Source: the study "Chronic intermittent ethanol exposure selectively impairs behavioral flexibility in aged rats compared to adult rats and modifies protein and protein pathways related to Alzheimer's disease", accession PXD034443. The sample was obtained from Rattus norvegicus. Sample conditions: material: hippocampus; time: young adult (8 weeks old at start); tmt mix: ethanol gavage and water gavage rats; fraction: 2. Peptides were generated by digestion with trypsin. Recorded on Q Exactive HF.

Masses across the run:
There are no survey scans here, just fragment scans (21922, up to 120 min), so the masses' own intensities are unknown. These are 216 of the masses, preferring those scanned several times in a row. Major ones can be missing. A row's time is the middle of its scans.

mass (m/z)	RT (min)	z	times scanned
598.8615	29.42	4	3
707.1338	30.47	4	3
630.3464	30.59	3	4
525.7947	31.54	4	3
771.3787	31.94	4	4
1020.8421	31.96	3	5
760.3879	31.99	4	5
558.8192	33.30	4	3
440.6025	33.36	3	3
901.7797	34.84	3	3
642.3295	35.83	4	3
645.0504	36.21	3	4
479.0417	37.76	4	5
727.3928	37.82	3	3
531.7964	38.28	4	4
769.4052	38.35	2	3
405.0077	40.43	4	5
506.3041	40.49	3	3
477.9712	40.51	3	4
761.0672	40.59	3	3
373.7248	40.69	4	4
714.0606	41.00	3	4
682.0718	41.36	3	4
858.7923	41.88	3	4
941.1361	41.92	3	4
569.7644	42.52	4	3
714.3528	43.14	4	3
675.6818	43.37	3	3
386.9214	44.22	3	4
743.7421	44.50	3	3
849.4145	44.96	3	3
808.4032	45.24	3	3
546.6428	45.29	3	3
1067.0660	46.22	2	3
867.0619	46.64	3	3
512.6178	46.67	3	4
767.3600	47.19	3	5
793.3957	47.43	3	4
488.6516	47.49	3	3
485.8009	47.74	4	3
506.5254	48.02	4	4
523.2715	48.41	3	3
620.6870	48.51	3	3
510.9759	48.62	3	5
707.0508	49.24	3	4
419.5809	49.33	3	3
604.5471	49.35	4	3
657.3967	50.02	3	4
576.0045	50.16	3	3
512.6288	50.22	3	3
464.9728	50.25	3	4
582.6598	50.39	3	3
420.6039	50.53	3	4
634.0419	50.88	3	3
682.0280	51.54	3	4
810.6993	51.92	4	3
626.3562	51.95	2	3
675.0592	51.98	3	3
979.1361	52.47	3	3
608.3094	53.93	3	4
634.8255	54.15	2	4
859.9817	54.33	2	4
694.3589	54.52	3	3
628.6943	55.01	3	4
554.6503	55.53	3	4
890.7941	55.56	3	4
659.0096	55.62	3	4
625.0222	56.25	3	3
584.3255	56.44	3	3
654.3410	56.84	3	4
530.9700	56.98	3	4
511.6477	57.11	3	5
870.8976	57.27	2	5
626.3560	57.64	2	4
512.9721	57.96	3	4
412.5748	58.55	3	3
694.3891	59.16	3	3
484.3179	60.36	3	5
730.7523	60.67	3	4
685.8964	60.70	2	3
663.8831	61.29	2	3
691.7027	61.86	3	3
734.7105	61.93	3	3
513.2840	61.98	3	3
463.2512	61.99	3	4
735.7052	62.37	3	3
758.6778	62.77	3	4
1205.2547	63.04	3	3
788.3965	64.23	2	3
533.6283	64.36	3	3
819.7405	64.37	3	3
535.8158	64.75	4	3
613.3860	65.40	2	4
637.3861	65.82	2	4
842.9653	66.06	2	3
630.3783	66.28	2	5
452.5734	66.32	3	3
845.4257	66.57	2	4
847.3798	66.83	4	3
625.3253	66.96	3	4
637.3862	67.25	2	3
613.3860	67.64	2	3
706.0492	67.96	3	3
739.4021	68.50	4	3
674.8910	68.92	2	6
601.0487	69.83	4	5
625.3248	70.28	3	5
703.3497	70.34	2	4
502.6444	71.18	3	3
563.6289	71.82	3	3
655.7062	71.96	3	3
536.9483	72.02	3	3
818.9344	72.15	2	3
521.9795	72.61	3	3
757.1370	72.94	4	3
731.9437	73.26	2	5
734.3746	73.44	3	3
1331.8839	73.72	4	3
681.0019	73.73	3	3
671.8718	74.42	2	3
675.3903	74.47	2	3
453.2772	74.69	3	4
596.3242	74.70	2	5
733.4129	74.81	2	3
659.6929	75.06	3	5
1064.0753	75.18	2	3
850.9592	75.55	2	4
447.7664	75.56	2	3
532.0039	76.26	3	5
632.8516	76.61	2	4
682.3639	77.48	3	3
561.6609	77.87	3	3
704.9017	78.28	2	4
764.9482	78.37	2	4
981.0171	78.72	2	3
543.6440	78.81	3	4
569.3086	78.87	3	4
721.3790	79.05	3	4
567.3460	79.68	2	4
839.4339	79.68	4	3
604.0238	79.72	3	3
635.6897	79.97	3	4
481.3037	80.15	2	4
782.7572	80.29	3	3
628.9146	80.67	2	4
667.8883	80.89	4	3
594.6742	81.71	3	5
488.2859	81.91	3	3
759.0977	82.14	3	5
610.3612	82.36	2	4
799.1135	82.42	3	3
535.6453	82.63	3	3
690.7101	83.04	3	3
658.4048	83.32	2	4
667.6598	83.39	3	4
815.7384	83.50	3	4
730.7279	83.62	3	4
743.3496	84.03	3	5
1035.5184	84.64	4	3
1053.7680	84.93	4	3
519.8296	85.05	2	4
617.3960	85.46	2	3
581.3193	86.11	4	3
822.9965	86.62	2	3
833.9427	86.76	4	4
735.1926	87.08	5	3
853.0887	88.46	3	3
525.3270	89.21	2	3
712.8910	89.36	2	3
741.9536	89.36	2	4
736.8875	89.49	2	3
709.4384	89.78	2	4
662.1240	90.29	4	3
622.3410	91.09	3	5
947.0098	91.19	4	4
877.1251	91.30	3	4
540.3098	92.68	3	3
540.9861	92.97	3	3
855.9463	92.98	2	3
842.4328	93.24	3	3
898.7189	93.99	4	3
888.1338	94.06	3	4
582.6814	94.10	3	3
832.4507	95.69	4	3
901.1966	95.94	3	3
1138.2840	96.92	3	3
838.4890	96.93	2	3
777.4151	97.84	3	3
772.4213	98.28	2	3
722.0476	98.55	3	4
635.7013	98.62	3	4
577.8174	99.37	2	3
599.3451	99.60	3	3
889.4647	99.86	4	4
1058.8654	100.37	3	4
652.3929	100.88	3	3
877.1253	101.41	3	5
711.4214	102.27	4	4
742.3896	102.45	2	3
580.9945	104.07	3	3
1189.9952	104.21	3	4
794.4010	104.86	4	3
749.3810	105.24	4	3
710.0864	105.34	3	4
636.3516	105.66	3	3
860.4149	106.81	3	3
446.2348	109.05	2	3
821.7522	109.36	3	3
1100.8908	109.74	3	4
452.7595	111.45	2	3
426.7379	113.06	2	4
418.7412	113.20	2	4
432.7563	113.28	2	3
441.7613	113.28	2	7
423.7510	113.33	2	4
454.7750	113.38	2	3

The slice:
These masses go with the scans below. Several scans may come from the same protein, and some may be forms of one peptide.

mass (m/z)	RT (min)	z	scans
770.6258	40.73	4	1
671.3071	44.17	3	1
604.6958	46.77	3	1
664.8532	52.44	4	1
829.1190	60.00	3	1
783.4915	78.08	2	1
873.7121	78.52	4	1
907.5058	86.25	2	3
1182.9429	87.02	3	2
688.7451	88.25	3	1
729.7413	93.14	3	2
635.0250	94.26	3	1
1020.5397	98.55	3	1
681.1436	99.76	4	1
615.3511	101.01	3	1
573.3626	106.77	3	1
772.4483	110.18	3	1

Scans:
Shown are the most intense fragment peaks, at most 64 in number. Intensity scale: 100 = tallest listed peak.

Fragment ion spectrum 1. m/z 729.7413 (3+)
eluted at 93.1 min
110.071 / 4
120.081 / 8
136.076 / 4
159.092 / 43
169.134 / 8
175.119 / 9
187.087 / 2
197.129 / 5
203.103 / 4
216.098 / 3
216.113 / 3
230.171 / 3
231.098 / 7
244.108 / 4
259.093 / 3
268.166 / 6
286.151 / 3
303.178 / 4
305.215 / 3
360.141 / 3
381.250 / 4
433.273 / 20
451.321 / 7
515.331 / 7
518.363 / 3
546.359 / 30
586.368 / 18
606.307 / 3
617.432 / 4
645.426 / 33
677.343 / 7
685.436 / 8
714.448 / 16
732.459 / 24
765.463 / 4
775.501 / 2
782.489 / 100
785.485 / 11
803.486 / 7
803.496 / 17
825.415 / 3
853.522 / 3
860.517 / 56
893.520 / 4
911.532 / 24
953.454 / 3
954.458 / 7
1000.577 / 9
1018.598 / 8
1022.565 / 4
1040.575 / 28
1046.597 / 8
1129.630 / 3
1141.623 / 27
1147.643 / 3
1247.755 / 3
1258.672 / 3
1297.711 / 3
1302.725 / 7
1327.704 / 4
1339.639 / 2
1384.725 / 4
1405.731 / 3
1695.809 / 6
Annotated peaks: 159.092 -> Imm-W, 169.134 -> internal-PV-CO, 175.119 -> y1, 197.129 -> internal-PV, 203.103 -> internal-TE-CO, 216.098 -> internal-SAG, 216.113 -> internal-GW-CO, 231.098 -> internal-TE, 244.108 -> internal-GW, 259.093 -> internal-EE, 268.166 -> internal-PVA, 286.151 -> y2-NH3, 303.178 -> y2, 305.215 -> tag ion, 360.141 -> internal-TEE, 381.250 -> internal-PVAL, 433.273 -> b1, 515.331 -> y4, 518.363 -> a2, 546.359 -> b2, 586.368 -> y5, 617.432 -> a3, 645.426 -> b3, 685.436 -> y6, 714.448 -> b4-H2O, 732.459 -> b4, 765.463 -> y7-NH3, 775.501 -> a5, 782.489 -> y7, 785.485 -> b5-H2O, 803.496 -> b5, 860.517 -> b6, 893.520 -> y8-H2O, 911.532 -> y8, 1018.598 -> a7, 1022.565 -> y9-H2O, 1040.575 -> y9, 1046.597 -> b7, 1129.630 -> b8-H2O, 1141.623 -> y10, 1147.643 -> b8, 1258.672 -> b9-H2O, 1327.704 -> y11, 1384.725 -> y12, 1405.731 -> b10
Rank 1: (+304.21)-QLVSAGWTEEPVALVQR (confident)

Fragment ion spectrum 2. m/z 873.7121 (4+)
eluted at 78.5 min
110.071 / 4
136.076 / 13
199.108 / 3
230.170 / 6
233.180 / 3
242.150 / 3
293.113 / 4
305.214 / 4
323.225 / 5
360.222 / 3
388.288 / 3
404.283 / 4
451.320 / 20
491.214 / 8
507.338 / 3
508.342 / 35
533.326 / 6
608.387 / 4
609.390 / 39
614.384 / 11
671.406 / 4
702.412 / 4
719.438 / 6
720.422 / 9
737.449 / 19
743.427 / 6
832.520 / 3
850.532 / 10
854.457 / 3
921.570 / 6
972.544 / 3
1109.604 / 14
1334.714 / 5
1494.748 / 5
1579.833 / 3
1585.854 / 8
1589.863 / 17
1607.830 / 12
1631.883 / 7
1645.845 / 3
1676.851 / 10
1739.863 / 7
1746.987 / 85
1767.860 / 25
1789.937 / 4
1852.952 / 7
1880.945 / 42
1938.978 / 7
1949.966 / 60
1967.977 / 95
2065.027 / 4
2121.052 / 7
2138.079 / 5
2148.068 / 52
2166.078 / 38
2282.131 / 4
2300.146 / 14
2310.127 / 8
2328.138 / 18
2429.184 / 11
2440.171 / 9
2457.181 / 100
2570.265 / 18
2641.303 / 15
Annotated peaks: 110.071 -> Imm-H, 136.076 -> Imm-Y, 199.108 -> internal-PT, 242.150 -> internal-LQ, 293.113 -> internal-YE, 305.214 -> tag ion, 360.222 -> y4-H2O++, 404.283 -> b1, 451.320 -> y1, 491.214 -> internal-PTYE, 508.342 -> y2, 533.326 -> b2, 609.390 -> y3, 719.438 -> y4-H2O, 720.422 -> y4-NH3, 737.449 -> y4, 832.520 -> y5-H2O, 850.532 -> y5, 921.570 -> y6, 972.544 -> b6, 1109.604 -> b7, 1334.714 -> b9, 1494.748 -> b10, 1579.833 -> a11, 1607.830 -> b11, 1739.863 -> a12, 1767.860 -> b12, 1852.952 -> a13, 1880.945 -> b13, 1949.966 -> b14-H2O, 1967.977 -> b14, 2065.027 -> b15, 2138.079 -> a16, 2148.068 -> b16-H2O, 2166.078 -> b16, 2440.171 -> b18-H2O
Rank 1: (+304.21)-VEPADRHPQC(+57.02)LC(+57.02)LSPTYELALQTGK(+304.21) (confident)

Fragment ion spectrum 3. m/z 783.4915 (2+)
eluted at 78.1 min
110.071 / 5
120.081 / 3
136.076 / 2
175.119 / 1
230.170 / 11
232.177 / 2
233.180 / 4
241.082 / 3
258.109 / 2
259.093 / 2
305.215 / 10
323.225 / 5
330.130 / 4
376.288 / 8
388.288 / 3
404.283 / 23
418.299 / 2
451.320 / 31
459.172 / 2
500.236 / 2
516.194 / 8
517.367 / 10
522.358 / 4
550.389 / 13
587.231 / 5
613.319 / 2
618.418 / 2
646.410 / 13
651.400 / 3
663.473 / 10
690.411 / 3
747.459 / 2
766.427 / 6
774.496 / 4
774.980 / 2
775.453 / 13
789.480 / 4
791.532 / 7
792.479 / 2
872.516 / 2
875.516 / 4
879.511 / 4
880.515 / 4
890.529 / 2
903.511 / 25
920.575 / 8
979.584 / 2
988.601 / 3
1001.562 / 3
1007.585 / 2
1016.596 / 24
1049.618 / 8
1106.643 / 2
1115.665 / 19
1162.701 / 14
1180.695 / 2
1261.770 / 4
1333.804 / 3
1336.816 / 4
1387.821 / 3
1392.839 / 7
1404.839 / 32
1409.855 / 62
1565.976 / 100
Annotated peaks: 241.082 -> internal-EE-H2O, 258.109 -> internal-EQ, 259.093 -> internal-EE, 305.215 -> tag ion, 376.288 -> a1, 404.283 -> b1, 451.320 -> y1, 500.236 -> internal-LEEQ, 517.367 -> b2, 550.389 -> y2, 618.418 -> a3, 646.410 -> b3, 663.473 -> y3, 747.459 -> a4, 774.980 -> precursor-NH3++, 775.453 -> b4, 791.532 -> y4, 875.516 -> a5, 903.511 -> b5, 920.575 -> y5, 988.601 -> a6, 1016.596 -> b6, 1049.618 -> y6, 1115.665 -> b7, 1162.701 -> y7, 1565.976 -> precursor
Rank 1: (+304.21)-VLEEQLVK(+304.21) (confident)

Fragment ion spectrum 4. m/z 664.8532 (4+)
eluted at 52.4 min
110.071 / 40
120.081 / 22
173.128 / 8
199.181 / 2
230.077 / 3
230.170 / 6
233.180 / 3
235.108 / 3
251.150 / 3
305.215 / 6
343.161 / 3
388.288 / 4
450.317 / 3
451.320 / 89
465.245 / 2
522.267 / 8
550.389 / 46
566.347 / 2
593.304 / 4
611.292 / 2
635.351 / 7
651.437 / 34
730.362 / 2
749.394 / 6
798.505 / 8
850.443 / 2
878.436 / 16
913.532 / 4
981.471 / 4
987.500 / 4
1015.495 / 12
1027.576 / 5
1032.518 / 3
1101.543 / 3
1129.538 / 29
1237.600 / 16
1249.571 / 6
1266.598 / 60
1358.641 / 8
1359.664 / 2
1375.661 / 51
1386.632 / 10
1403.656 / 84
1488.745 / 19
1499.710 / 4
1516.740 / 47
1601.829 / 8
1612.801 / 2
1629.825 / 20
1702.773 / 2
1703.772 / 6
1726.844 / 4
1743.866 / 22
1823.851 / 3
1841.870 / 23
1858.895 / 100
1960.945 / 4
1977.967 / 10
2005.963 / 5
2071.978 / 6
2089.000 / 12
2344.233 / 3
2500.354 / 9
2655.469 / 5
Annotated peaks: 110.071 -> Imm-H, 120.081 -> Imm-F, 230.077 -> internal-ND, 251.150 -> internal-HL, 305.215 -> tag ion, 343.161 -> internal-IND, 451.320 -> y1, 465.245 -> b1, 522.267 -> b2, 550.389 -> y2, 635.351 -> b3, 651.437 -> y3, 749.394 -> b4, 798.505 -> y4, 850.443 -> a5, 878.436 -> b5, 913.532 -> y5, 987.500 -> a6, 1015.495 -> b6, 1027.576 -> y6, 1101.543 -> a7, 1129.538 -> b7, 1249.571 -> b8-NH3, 1266.598 -> b8, 1375.661 -> a9, 1386.632 -> b9-NH3, 1403.656 -> b9, 1488.745 -> a10, 1499.710 -> b10-NH3, 1516.740 -> b10, 1601.829 -> a11, 1612.801 -> b11-NH3, 1629.825 -> b11, 1726.844 -> b12-NH3, 1743.866 -> b12, 1841.870 -> b13-NH3, 1858.895 -> b13, 1977.967 -> a14, 2005.963 -> b14, 2089.000 -> b15-H2O
Rank 1: (+304.21)-C(+57.02)GLNEHNHHLINDFTVK(+304.21) (confident)

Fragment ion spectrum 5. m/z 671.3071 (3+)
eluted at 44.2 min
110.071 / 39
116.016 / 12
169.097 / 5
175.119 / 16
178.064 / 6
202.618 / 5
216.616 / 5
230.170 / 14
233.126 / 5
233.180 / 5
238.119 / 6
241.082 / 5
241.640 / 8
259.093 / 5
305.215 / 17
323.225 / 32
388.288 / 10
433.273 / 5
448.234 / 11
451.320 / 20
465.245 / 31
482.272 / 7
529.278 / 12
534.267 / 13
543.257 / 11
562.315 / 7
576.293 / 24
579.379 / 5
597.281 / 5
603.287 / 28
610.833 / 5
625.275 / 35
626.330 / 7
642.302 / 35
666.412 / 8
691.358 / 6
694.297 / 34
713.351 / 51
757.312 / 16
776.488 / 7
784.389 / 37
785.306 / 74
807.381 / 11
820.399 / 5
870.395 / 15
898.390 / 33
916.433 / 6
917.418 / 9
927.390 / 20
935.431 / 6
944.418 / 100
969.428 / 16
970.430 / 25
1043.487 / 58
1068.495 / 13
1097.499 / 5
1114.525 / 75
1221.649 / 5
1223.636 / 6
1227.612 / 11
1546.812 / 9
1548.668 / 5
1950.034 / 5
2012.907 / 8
Annotated peaks: 110.071 -> Imm-H, 175.119 -> y1, 305.215 -> tag ion, 448.234 -> y3, 465.245 -> b1, 576.293 -> y4, 597.281 -> a2, 625.275 -> b2, 713.351 -> y5, 757.312 -> a3, 784.389 -> y6, 785.306 -> b3, 870.395 -> a4, 898.390 -> b4, 927.390 -> y7-NH3, 944.418 -> y7, 969.428 -> b5, 1043.487 -> y8, 1068.495 -> b6, 1097.499 -> y9-NH3, 1114.525 -> y9, 1227.612 -> y10
Rank 1: (+304.21)-C(+57.02)C(+57.02)C(+57.02)IAVC(+57.02)AHQC(+57.02)LR (confident)

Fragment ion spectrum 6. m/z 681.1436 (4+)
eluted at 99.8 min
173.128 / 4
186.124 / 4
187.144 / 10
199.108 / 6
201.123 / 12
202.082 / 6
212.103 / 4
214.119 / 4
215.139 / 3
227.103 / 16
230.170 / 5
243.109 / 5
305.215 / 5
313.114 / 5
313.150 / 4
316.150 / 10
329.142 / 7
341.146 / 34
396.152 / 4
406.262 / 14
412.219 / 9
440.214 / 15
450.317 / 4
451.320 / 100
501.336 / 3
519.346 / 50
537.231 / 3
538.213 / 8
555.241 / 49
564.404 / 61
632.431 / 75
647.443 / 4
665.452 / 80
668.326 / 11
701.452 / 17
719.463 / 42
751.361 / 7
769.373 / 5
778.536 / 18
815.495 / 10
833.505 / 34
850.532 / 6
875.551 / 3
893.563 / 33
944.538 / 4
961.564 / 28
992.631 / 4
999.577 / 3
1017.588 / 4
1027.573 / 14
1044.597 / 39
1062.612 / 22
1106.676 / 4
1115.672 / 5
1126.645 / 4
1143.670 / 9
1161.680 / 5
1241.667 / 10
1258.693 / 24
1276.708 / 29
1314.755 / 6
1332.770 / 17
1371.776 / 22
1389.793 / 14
Annotated peaks: 173.128 -> internal-LS-CO, 186.124 -> internal-NV-CO, 187.144 -> internal-IT-CO, 199.108 -> internal-PE-CO, 201.123 -> internal-LS, 202.082 -> internal-SN, 214.119 -> internal-NV, 215.139 -> internal-IT, 227.103 -> internal-PE, 243.109 -> internal-NQ, 305.215 -> tag ion, 316.150 -> internal-TVD, 341.146 -> internal-PEN, 406.262 -> b1, 440.214 -> internal-PENV, 451.320 -> y1, 501.336 -> b2-H2O, 519.346 -> b2, 555.241 -> internal-PENVD, 564.404 -> y2, 632.431 -> b3, 647.443 -> y3-H2O, 665.452 -> y3, 668.326 -> internal-PENVDI, 701.452 -> b4-H2O, 719.463 -> b4, 778.536 -> y4, 815.495 -> b5-H2O, 833.505 -> b5, 875.551 -> y5-H2O, 893.563 -> y5, 944.538 -> b6-NH3, 961.564 -> b6, 992.631 -> y6, 1044.597 -> b7-H2O, 1062.612 -> b7, 1106.676 -> y7, 1143.670 -> b8-H2O, 1161.680 -> b8, 1258.693 -> b9-H2O, 1276.708 -> b9, 1314.755 -> y9-H2O, 1332.770 -> y9, 1371.776 -> b10-H2O, 1389.793 -> b10
Rank 1: (+304.21)-TILSNQTVDIPENVDITLK(+304.21) (confident)

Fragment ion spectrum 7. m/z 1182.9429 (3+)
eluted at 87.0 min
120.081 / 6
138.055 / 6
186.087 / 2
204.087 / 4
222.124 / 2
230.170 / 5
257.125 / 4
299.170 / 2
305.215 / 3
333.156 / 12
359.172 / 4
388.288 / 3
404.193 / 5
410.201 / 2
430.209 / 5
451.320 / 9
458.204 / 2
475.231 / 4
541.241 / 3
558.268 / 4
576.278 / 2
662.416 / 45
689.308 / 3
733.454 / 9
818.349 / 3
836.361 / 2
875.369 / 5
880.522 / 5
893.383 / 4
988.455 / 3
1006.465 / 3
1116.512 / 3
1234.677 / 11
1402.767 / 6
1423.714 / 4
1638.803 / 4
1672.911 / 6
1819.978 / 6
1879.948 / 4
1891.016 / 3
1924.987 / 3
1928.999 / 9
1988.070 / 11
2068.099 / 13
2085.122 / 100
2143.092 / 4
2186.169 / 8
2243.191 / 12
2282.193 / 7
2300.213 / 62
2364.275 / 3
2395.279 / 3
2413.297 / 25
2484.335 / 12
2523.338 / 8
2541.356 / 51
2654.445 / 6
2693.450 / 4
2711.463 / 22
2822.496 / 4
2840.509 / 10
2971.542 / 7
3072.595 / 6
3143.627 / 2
Annotated peaks: 120.081 -> Imm-F, 186.087 -> internal-GQ, 257.125 -> internal-GQA, 299.170 -> internal-GIGA, 305.215 -> tag ion, 333.156 -> b3, 404.193 -> b4, 430.209 -> internal-PAFN, 451.320 -> y1, 458.204 -> b5-NH3, 475.231 -> b5, 558.268 -> b6-H2O, 576.278 -> b6, 662.416 -> y3, 689.308 -> b7-H2O, 733.454 -> y4, 818.349 -> b8-H2O, 836.361 -> b8, 875.369 -> b9-H2O, 880.522 -> y5, 893.383 -> b9, 988.455 -> b10-H2O, 1006.465 -> b10, 1116.512 -> b12-H2O, 1234.677 -> y9, 1402.767 -> y11, 1638.803 -> b18-H2O, 1672.911 -> y13, 1819.978 -> y14, 1891.016 -> y15, 1988.070 -> y16, 2068.099 -> y17-NH3, 2085.122 -> y17, 2186.169 -> y18, 2243.191 -> y19, 2282.193 -> y20-H2O, 2300.213 -> y20, 2395.279 -> y21-H2O, 2413.297 -> y21, 2484.335 -> y22, 2523.338 -> y23-H2O, 2541.356 -> y23, 2654.445 -> y24, 2693.450 -> y25-H2O, 2711.463 -> y25, 2822.496 -> y26-H2O, 2840.509 -> y26, 2971.542 -> y27, 3072.595 -> y28, 3143.627 -> y29
Rank 1: FGQAATMEGIGAIGGTPPAFNRPAPGAEFAPNK(+304.21) (confident)

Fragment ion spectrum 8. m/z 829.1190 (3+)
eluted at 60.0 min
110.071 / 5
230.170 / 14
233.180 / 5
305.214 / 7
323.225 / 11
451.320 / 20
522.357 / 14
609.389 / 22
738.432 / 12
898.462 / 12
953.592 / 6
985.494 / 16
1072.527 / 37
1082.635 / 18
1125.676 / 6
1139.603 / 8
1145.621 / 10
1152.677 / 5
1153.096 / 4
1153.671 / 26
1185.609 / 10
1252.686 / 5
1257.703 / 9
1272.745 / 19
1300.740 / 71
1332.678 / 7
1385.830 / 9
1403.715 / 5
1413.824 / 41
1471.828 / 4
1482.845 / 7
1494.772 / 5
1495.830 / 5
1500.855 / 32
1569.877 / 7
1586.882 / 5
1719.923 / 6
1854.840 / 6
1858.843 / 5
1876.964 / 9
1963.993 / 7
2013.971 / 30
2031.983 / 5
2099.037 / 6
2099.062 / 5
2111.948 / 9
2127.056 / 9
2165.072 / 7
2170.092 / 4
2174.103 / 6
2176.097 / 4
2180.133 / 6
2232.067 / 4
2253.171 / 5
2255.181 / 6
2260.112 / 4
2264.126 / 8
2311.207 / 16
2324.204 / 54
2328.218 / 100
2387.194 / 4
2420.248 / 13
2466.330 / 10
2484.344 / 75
Annotated peaks: 305.214 -> tag ion, 451.320 -> y1, 522.357 -> y2, 609.389 -> y3, 738.432 -> y4, 898.462 -> y5, 953.592 -> b3, 985.494 -> y6, 1072.527 -> y7, 1082.635 -> b4, 1125.676 -> a5, 1153.671 -> b5, 1185.609 -> y8, 1272.745 -> a6, 1300.740 -> b6, 1332.678 -> y9, 1385.830 -> a7, 1403.715 -> y10, 1413.824 -> b7, 1482.845 -> b8-H2O, 1500.855 -> b8, 1569.877 -> b9-H2O, 1876.964 -> b11, 1963.993 -> b12
Rank 1: (+304.21)-SK(+304.21)EEAFISSC(+57.02)ESAK(+304.21) (confident)

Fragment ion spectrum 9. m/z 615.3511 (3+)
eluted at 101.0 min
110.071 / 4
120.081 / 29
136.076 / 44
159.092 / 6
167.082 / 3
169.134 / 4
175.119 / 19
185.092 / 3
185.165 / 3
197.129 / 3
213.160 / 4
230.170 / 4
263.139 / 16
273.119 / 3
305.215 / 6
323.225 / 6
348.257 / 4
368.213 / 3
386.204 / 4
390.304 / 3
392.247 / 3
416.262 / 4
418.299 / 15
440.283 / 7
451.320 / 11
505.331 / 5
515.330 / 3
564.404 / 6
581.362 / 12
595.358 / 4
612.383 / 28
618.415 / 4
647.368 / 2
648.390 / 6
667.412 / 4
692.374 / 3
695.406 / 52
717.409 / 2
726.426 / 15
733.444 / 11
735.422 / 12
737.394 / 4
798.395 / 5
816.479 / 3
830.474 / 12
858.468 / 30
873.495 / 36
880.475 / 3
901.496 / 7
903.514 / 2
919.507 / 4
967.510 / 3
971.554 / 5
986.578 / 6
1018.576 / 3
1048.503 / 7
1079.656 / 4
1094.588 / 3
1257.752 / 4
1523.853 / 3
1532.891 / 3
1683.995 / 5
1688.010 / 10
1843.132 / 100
Annotated peaks: 120.081 -> Imm-F, 136.076 -> Imm-Y, 169.134 -> internal-PV-CO, 175.119 -> y1, 185.165 -> internal-VL-CO, 197.129 -> internal-PV, 213.160 -> internal-VL, 305.215 -> tag ion, 390.304 -> a1, 416.262 -> y3, 418.299 -> b1, 515.330 -> y4, 581.362 -> b2, 595.358 -> y5-NH3, 612.383 -> y5, 667.412 -> a3, 695.406 -> b3, 726.426 -> y6, 830.474 -> a4, 858.468 -> b4, 873.495 -> y7, 971.554 -> b5, 986.578 -> y8, 1523.853 -> b10-H2O
Rank 1: (+304.21)-LYNYIFNPVLQR (confident)

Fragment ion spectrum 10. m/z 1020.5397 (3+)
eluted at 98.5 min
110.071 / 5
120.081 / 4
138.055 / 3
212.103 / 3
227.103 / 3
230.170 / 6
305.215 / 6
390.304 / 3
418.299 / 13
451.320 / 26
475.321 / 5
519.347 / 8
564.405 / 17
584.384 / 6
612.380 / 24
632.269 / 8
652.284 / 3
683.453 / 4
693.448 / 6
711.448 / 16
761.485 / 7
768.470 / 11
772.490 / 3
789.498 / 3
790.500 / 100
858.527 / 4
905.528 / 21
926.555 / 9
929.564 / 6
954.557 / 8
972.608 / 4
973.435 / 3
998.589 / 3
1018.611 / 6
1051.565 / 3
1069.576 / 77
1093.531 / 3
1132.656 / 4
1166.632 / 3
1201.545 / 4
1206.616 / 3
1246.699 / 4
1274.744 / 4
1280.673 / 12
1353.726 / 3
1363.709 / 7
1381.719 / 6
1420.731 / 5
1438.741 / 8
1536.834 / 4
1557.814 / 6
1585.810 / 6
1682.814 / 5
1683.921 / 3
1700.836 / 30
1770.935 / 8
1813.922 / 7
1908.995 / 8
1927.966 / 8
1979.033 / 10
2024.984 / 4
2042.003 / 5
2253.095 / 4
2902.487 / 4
Annotated peaks: 110.071 -> Imm-H, 120.081 -> Imm-F, 212.103 -> internal-PN, 227.103 -> internal-PE, 305.215 -> tag ion, 390.304 -> a1, 418.299 -> b1, 451.320 -> y1, 475.321 -> b2, 564.405 -> y2, 584.384 -> a3, 612.380 -> b3, 632.269 -> internal-PNTGFD, 683.453 -> a4, 693.448 -> y3, 711.448 -> b4, 768.470 -> b5, 772.490 -> y4-H2O, 790.500 -> y4, 905.528 -> y5, 926.555 -> a6, 954.557 -> b6, 1018.611 -> y6, 1051.565 -> b7-H2O, 1069.576 -> b7, 1132.656 -> y7, 1166.632 -> b8, 1246.699 -> y8, 1280.673 -> b9, 1353.726 -> a10, 1363.709 -> b10-H2O, 1381.719 -> b10, 1420.731 -> b11-H2O, 1438.741 -> b11, 1557.814 -> a12, 1585.810 -> b12, 1682.814 -> b13-H2O, 1700.836 -> b13, 1813.922 -> b14, 1927.966 -> b15, 2024.984 -> b16-NH3, 2042.003 -> b16, 2253.095 -> b18-NH3
Rank 1: (+304.21)-IGHVGWDPNTGFDLNNLDPELK(+304.21) (confident)

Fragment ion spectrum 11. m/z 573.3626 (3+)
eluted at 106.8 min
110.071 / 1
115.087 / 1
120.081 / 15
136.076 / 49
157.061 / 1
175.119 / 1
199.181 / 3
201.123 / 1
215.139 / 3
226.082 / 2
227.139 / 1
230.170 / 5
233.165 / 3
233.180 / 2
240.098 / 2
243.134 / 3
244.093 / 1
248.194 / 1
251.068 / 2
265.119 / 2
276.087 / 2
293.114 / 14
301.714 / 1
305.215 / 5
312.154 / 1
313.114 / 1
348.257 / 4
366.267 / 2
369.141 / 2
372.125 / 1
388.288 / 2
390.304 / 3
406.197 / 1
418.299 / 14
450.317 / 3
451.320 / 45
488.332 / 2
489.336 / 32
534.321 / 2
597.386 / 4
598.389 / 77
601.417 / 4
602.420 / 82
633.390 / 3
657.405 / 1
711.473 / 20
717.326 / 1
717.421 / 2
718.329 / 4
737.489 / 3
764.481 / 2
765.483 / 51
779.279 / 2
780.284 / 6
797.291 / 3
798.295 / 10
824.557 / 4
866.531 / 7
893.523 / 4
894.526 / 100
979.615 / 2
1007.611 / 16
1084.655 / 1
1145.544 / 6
Annotated peaks: 120.081 -> Imm-F, 136.076 -> Imm-Y, 215.139 -> internal-EL-CO, 243.134 -> internal-EL, 265.119 -> internal-YE-CO, 293.114 -> internal-YE, 305.215 -> tag ion, 390.304 -> a1, 406.197 -> internal-IYE, 418.299 -> b1, 451.320 -> y1, 489.336 -> b2, 598.389 -> y2, 602.420 -> b3, 711.473 -> y3, 737.489 -> a4, 765.483 -> b4, 824.557 -> y4, 866.531 -> a5, 894.526 -> b5, 979.615 -> a6, 1007.611 -> b6
Rank 1: (+304.21)-IAIYELLFK(+304.21) (confident)

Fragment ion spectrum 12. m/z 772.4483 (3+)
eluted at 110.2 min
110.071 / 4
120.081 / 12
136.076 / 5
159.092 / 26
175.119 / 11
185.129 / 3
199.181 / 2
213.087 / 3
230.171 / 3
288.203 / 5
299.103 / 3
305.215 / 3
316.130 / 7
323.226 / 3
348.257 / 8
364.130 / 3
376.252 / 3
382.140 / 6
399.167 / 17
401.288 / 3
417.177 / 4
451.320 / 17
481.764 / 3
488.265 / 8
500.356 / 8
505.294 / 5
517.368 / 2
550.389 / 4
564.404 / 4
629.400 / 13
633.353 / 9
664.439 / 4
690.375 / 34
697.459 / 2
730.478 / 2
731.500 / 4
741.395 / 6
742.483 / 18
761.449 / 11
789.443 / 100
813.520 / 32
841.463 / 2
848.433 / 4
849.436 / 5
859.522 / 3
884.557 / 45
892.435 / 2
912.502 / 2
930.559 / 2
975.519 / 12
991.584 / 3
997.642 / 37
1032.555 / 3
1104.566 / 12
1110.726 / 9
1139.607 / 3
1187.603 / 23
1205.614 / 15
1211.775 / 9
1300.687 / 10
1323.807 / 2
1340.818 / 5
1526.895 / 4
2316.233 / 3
Annotated peaks: 159.092 -> Imm-W, 175.119 -> y1, 185.129 -> internal-LA, 288.203 -> y2, 305.215 -> tag ion, 316.130 -> internal-WE, 348.257 -> a1, 376.252 -> b1, 399.167 -> internal-WET-H2O, 401.288 -> y3, 417.177 -> internal-WET, 500.356 -> y4, 505.294 -> b2, 629.400 -> y5, 633.353 -> b3, 690.375 -> b4, 742.483 -> y6, 761.449 -> a5, 789.443 -> b5, 813.520 -> y7, 884.557 -> y8, 975.519 -> b6, 997.642 -> y9, 1104.566 -> b7, 1110.726 -> y10, 1187.603 -> b8-H2O, 1205.614 -> b8, 1211.775 -> y11, 1300.687 -> b9-H2O, 1340.818 -> y12, 1526.895 -> y13
Rank 1: (+304.21)-AEQGVWETLLAALEVLIR (confident)

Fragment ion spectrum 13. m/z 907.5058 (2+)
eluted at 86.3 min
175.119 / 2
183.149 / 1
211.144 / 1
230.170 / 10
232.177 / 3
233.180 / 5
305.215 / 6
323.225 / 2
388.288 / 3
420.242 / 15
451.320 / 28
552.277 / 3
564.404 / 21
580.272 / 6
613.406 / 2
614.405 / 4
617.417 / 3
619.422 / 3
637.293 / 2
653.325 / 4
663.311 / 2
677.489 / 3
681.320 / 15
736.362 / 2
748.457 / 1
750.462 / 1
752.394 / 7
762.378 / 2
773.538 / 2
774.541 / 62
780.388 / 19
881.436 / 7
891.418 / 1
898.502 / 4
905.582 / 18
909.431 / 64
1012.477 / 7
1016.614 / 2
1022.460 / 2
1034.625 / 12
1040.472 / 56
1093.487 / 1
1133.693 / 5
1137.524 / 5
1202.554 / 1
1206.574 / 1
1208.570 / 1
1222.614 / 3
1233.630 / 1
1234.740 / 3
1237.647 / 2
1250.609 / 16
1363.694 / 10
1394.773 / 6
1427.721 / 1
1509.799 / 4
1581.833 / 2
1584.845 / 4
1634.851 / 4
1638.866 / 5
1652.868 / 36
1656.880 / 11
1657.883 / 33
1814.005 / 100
Annotated peaks: 183.149 -> internal-PI-CO, 211.144 -> internal-PI, 305.215 -> tag ion, 420.242 -> b1, 451.320 -> y1, 552.277 -> a2, 564.404 -> y2, 580.272 -> b2, 653.325 -> a3, 663.311 -> b3-H2O, 677.489 -> y3, 681.320 -> b3, 752.394 -> a4, 762.378 -> b4-H2O, 774.541 -> y4, 780.388 -> b4, 881.436 -> a5, 891.418 -> b5-H2O, 898.502 -> precursor-H2O++, 905.582 -> y5, 909.431 -> b5, 1012.477 -> a6, 1016.614 -> y6-H2O, 1022.460 -> b6-H2O, 1034.625 -> y6, 1040.472 -> b6, 1133.693 -> y7, 1137.524 -> b7, 1222.614 -> a8, 1234.740 -> y8, 1250.609 -> b8, 1363.694 -> b9, 1394.773 -> y9, 1814.005 -> precursor
Rank 1: (+304.21)-DC(+57.02)TVEMPILK(+304.21) (confident)

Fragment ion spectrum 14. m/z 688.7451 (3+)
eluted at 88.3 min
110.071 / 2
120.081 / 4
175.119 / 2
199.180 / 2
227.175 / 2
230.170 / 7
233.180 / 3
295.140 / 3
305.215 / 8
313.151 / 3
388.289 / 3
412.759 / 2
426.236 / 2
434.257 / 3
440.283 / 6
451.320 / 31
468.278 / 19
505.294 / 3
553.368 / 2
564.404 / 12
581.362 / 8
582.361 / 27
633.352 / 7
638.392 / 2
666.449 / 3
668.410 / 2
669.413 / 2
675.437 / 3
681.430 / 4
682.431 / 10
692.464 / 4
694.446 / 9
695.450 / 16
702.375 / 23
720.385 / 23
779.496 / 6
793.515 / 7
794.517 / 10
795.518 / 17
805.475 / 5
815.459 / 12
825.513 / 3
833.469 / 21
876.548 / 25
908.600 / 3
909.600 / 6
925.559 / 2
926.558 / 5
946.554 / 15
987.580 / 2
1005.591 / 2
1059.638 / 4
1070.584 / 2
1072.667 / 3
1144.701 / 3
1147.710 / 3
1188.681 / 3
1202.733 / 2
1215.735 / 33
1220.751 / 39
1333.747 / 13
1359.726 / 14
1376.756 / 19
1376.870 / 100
Annotated peaks: 295.140 -> internal-PSQ-H2O, 305.215 -> tag ion, 313.151 -> internal-PSQ, 426.236 -> internal-PSQL, 434.257 -> b1, 451.320 -> y1, 505.294 -> b2, 564.404 -> y2, 633.352 -> b3, 675.437 -> y3-NH3, 692.464 -> y3, 702.375 -> b4-H2O, 720.385 -> b4, 779.496 -> y4, 805.475 -> a5, 815.459 -> b5-H2O, 833.469 -> b5, 876.548 -> y5, 946.554 -> b6, 987.580 -> y6-H2O, 1005.591 -> y6, 1059.638 -> b7, 1188.681 -> b8
Rank 1: (+304.21)-EAQSILLEPSQLK(+304.21) (confident)

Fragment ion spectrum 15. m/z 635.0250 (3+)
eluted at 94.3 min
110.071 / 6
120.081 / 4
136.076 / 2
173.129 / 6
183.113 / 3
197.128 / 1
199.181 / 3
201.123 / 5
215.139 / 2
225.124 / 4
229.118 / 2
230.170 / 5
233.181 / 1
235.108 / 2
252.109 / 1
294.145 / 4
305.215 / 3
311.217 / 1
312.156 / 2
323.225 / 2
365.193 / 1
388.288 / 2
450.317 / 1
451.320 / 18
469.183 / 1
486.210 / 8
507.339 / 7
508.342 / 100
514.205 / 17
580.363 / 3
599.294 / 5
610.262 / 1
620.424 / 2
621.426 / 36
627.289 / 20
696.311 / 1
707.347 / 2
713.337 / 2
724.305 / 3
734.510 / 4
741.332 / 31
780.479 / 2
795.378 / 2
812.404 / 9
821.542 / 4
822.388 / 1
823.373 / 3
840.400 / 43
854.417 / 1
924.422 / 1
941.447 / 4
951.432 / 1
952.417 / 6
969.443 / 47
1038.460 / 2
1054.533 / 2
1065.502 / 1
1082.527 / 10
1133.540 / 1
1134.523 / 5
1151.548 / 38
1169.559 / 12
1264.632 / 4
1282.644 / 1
Annotated peaks: 110.071 -> Imm-H, 120.081 -> Imm-F, 173.129 -> internal-LS-CO, 183.113 -> internal-LS-H2O, 201.123 -> internal-LS, 229.118 -> internal-VE, 235.108 -> a2, 252.109 -> internal-NH, 305.215 -> tag ion, 311.217 -> y3++, 365.193 -> internal-NHI, 451.320 -> y1, 486.210 -> a4, 508.342 -> y2, 514.205 -> b4, 599.294 -> a5, 610.262 -> b5-NH3, 621.426 -> y3, 627.289 -> b5, 713.337 -> a6, 724.305 -> b6-NH3, 734.510 -> y4, 741.332 -> b6, 812.404 -> a7, 821.542 -> y5, 822.388 -> b7-H2O, 823.373 -> b7-NH3, 840.400 -> b7, 941.447 -> a8, 951.432 -> b8-H2O, 952.417 -> b8-NH3, 969.443 -> b8, 1054.533 -> a9, 1065.502 -> b9-NH3, 1082.527 -> b9, 1151.548 -> b10-H2O, 1169.559 -> b10, 1264.632 -> b11-H2O, 1282.644 -> b11
Rank 1: DFNHINVELSLLGK(+304.21) (confident)

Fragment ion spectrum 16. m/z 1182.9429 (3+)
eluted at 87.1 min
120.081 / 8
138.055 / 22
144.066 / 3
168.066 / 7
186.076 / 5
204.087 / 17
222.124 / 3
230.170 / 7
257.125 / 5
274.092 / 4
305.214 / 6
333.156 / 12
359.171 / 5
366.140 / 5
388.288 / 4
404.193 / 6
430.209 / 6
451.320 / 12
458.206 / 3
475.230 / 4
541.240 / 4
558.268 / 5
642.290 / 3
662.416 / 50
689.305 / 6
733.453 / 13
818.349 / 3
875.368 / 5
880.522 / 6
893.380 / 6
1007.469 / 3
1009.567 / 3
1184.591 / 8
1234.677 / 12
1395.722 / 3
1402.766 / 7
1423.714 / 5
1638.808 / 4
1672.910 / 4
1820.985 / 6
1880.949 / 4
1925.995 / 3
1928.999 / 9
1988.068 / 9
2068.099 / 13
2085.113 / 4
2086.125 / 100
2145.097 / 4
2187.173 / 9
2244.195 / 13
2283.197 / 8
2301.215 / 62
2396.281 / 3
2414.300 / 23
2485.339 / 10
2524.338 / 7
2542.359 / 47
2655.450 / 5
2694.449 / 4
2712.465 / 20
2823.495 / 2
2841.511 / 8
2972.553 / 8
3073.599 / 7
The same precursor as scan 7 and at about the same time. Shared peaks include that scan's y3, y4, y5, y9, y11, y13, y16 and y17.
Annotated peaks: 120.081 -> Imm-F, 257.125 -> internal-GQA, 305.214 -> tag ion, 333.156 -> b3, 404.193 -> b4, 430.209 -> internal-PAFN, 451.320 -> y1, 458.206 -> b5-NH3, 475.230 -> b5, 558.268 -> b6-H2O, 662.416 -> y3, 689.305 -> b7-H2O, 733.453 -> y4, 818.349 -> b8-H2O, 875.368 -> b9-H2O, 880.522 -> y5, 893.380 -> b9, 1009.567 -> y6, 1234.677 -> y9, 1402.766 -> y11, 1638.808 -> b18-H2O, 1672.910 -> y13, 1988.068 -> y16, 2068.099 -> y17-NH3, 2085.113 -> y17, 2283.197 -> y20-NH3, 2396.281 -> y21-NH3, 2524.338 -> y23-NH3, 2694.449 -> y25-NH3, 2823.495 -> y26-NH3
Rank 1: FGQAATMEGIGAIGGTPPAFNRPAPGAEFAPNK(+304.21) (probable)

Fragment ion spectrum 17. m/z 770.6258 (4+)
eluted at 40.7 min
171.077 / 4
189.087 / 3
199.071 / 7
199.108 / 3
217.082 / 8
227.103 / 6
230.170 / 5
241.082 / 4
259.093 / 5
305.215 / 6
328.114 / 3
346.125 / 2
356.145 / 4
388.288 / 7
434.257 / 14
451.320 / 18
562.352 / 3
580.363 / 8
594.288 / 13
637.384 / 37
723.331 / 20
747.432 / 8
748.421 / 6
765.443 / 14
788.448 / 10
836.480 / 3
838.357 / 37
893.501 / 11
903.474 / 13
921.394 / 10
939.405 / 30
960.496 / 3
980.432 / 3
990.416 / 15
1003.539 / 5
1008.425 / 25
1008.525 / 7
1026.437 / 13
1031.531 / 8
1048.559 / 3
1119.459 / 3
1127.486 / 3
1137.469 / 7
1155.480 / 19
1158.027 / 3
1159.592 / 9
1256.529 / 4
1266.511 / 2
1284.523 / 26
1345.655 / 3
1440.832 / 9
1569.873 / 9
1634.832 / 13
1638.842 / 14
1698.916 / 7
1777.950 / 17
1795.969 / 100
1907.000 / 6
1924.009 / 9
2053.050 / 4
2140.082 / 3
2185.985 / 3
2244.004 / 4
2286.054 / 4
Annotated peaks: 171.077 -> internal-TS-H2O, 189.087 -> internal-TS, 199.071 -> internal-DT-H2O, 199.108 -> internal-EP-CO, 217.082 -> internal-DT, 227.103 -> internal-EP, 241.082 -> internal-EE-H2O, 259.093 -> internal-EE, 305.215 -> tag ion, 328.114 -> internal-EDT-H2O, 346.125 -> internal-EDT, 356.145 -> internal-EEP, 434.257 -> b1, 451.320 -> y1, 562.352 -> y2-H2O, 580.363 -> y2, 594.288 -> b2, 637.384 -> y3, 723.331 -> b3, 747.432 -> y4-H2O, 748.421 -> y4-NH3, 765.443 -> y4, 788.448 -> internal-PEEK(+304.21), 836.480 -> y5, 838.357 -> b4, 893.501 -> y6, 903.474 -> internal-PEEK(+304.21)D, 921.394 -> b5-H2O, 939.405 -> b5, 960.496 -> internal-PEEK(+304.21)DG, 1008.425 -> b6-H2O, 1008.525 -> y7, 1026.437 -> b6, 1127.486 -> a7, 1137.469 -> b7-H2O, 1155.480 -> b7, 1158.027 -> b15++, 1256.529 -> a8, 1266.511 -> b8-H2O, 1284.523 -> b8, 1440.832 -> y8, 1569.873 -> y9, 1698.916 -> y10, 1777.950 -> y11-H2O, 1795.969 -> y11, 1907.000 -> y12-H2O, 2244.004 -> b14
Rank 1: (+304.21)-EC(+57.02)EDTSEEPEEK(+304.21)DGAQGEK(+304.21) (confident)

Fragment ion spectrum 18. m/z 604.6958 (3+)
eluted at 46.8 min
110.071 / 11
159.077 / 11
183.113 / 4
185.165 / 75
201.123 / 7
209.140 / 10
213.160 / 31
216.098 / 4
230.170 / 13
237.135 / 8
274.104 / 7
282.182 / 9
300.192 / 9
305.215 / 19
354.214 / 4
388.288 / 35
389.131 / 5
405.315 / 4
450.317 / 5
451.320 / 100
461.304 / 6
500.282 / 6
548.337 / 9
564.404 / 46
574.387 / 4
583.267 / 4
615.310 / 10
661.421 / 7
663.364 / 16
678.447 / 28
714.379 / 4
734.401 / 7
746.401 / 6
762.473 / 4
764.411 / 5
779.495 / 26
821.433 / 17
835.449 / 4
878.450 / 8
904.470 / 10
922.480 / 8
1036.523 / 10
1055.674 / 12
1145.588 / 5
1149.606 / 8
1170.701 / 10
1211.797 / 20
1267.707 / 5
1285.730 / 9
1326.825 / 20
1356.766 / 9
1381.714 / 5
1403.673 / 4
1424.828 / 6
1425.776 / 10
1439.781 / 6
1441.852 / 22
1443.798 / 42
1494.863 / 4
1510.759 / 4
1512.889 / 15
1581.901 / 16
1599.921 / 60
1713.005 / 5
Annotated peaks: 159.077 -> internal-SA, 183.113 -> internal-LS-H2O, 185.165 -> a2, 201.123 -> internal-LS, 213.160 -> b2, 216.098 -> internal-TN, 274.104 -> internal-SAD, 282.182 -> b3-H2O, 300.192 -> b3, 305.215 -> tag ion, 389.131 -> internal-SADD, 451.320 -> y1, 548.337 -> internal-DK(+304.21), 564.404 -> y2, 583.267 -> b6-H2O, 661.421 -> y3-NH3, 663.364 -> internal-DDK(+304.21), 678.447 -> y3, 734.401 -> internal-ADDK(+304.21), 762.473 -> y4-NH3, 764.411 -> internal-DDK(+304.21)T, 779.495 -> y4, 1211.797 -> y5, 1326.825 -> y6, 1424.828 -> y7-NH3, 1441.852 -> y7, 1512.889 -> y8, 1581.901 -> y9-H2O, 1599.921 -> y9, 1713.005 -> y10
Rank 1: VLSADDK(+304.21)TNIK(+304.21) (confident)

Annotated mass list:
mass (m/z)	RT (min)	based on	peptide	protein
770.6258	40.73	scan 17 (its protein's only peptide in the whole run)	(+304.21)-EC(+57.02)EDTSEEPEEK(+304.21)DGAQGEK(+304.21)	Slc43a2 (rests on one peptide)
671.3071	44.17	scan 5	(+304.21)-C(+57.02)C(+57.02)C(+57.02)IAVC(+57.02)AHQC(+57.02)LR	RCG19935, isoform CRA_b (A6KTD2)
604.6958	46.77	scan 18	VLSADDK(+304.21)TNIK(+304.21)	Hba1 (or a close relative)
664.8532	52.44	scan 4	(+304.21)-C(+57.02)GLNEHNHHLINDFTVK(+304.21)	Ctbp1
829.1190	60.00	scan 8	(+304.21)-SK(+304.21)EEAFISSC(+57.02)ESAK(+304.21)	RCG19935, isoform CRA_b (A6KTD2)
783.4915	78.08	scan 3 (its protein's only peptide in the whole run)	(+304.21)-VLEEQLVK(+304.21)	Fut8 (rests on one peptide)
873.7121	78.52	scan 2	(+304.21)-VEPADRHPQC(+57.02)LC(+57.02)LSPTYELALQTGK(+304.21)	RNA helicase (Q64LD0)
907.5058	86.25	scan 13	(+304.21)-DC(+57.02)TVEMPILK(+304.21)	Ctbp1 (or a close relative)
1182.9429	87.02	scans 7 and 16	FGQAATMEGIGAIGGTPPAFNRPAPGAEFAPNK(+304.21)	Nono
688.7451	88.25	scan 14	(+304.21)-EAQSILLEPSQLK(+304.21)	RCG19935, isoform CRA_b (A6KTD2)
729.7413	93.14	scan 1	(+304.21)-QLVSAGWTEEPVALVQR	RCG19935, isoform CRA_b (A6KTD2)
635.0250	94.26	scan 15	DFNHINVELSLLGK(+304.21)	Rpl9
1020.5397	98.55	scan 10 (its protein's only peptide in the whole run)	(+304.21)-IGHVGWDPNTGFDLNNLDPELK(+304.21)	Wasl (rests on one peptide)
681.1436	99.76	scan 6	(+304.21)-TILSNQTVDIPENVDITLK(+304.21)	Rpl9
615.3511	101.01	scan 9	(+304.21)-LYNYIFNPVLQR	RCG19935, isoform CRA_b (A6KTD2)
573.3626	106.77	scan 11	(+304.21)-IAIYELLFK(+304.21)	Rps10
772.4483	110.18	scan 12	(+304.21)-AEQGVWETLLAALEVLIR	RCG19935, isoform CRA_b (A6KTD2)

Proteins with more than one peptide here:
- Scans 1, 5, 8, 9, 12 and 14: 6 peptides of RCG19935, isoform CRA_b (rCG_19935, A6KTD2). These scans cover residues 309-325, 547-559, 730-741, 1770-1782, 1918-1935 and 2146-2159 of its 3706 residues.
- Scans 4 and 13: 2 peptides of C-terminal-binding protein 1 (Ctbp1, Q9Z2F5). These scans cover residues 26-35 and 226-242 of its 430 residues. 1 of the peptides could also come from a close relative.
- Scans 6 and 15: 2 peptides of Large ribosomal subunit protein uL6 (Rpl9, P17077). These scans cover residues 3-21 and 37-50 of its 192 residues.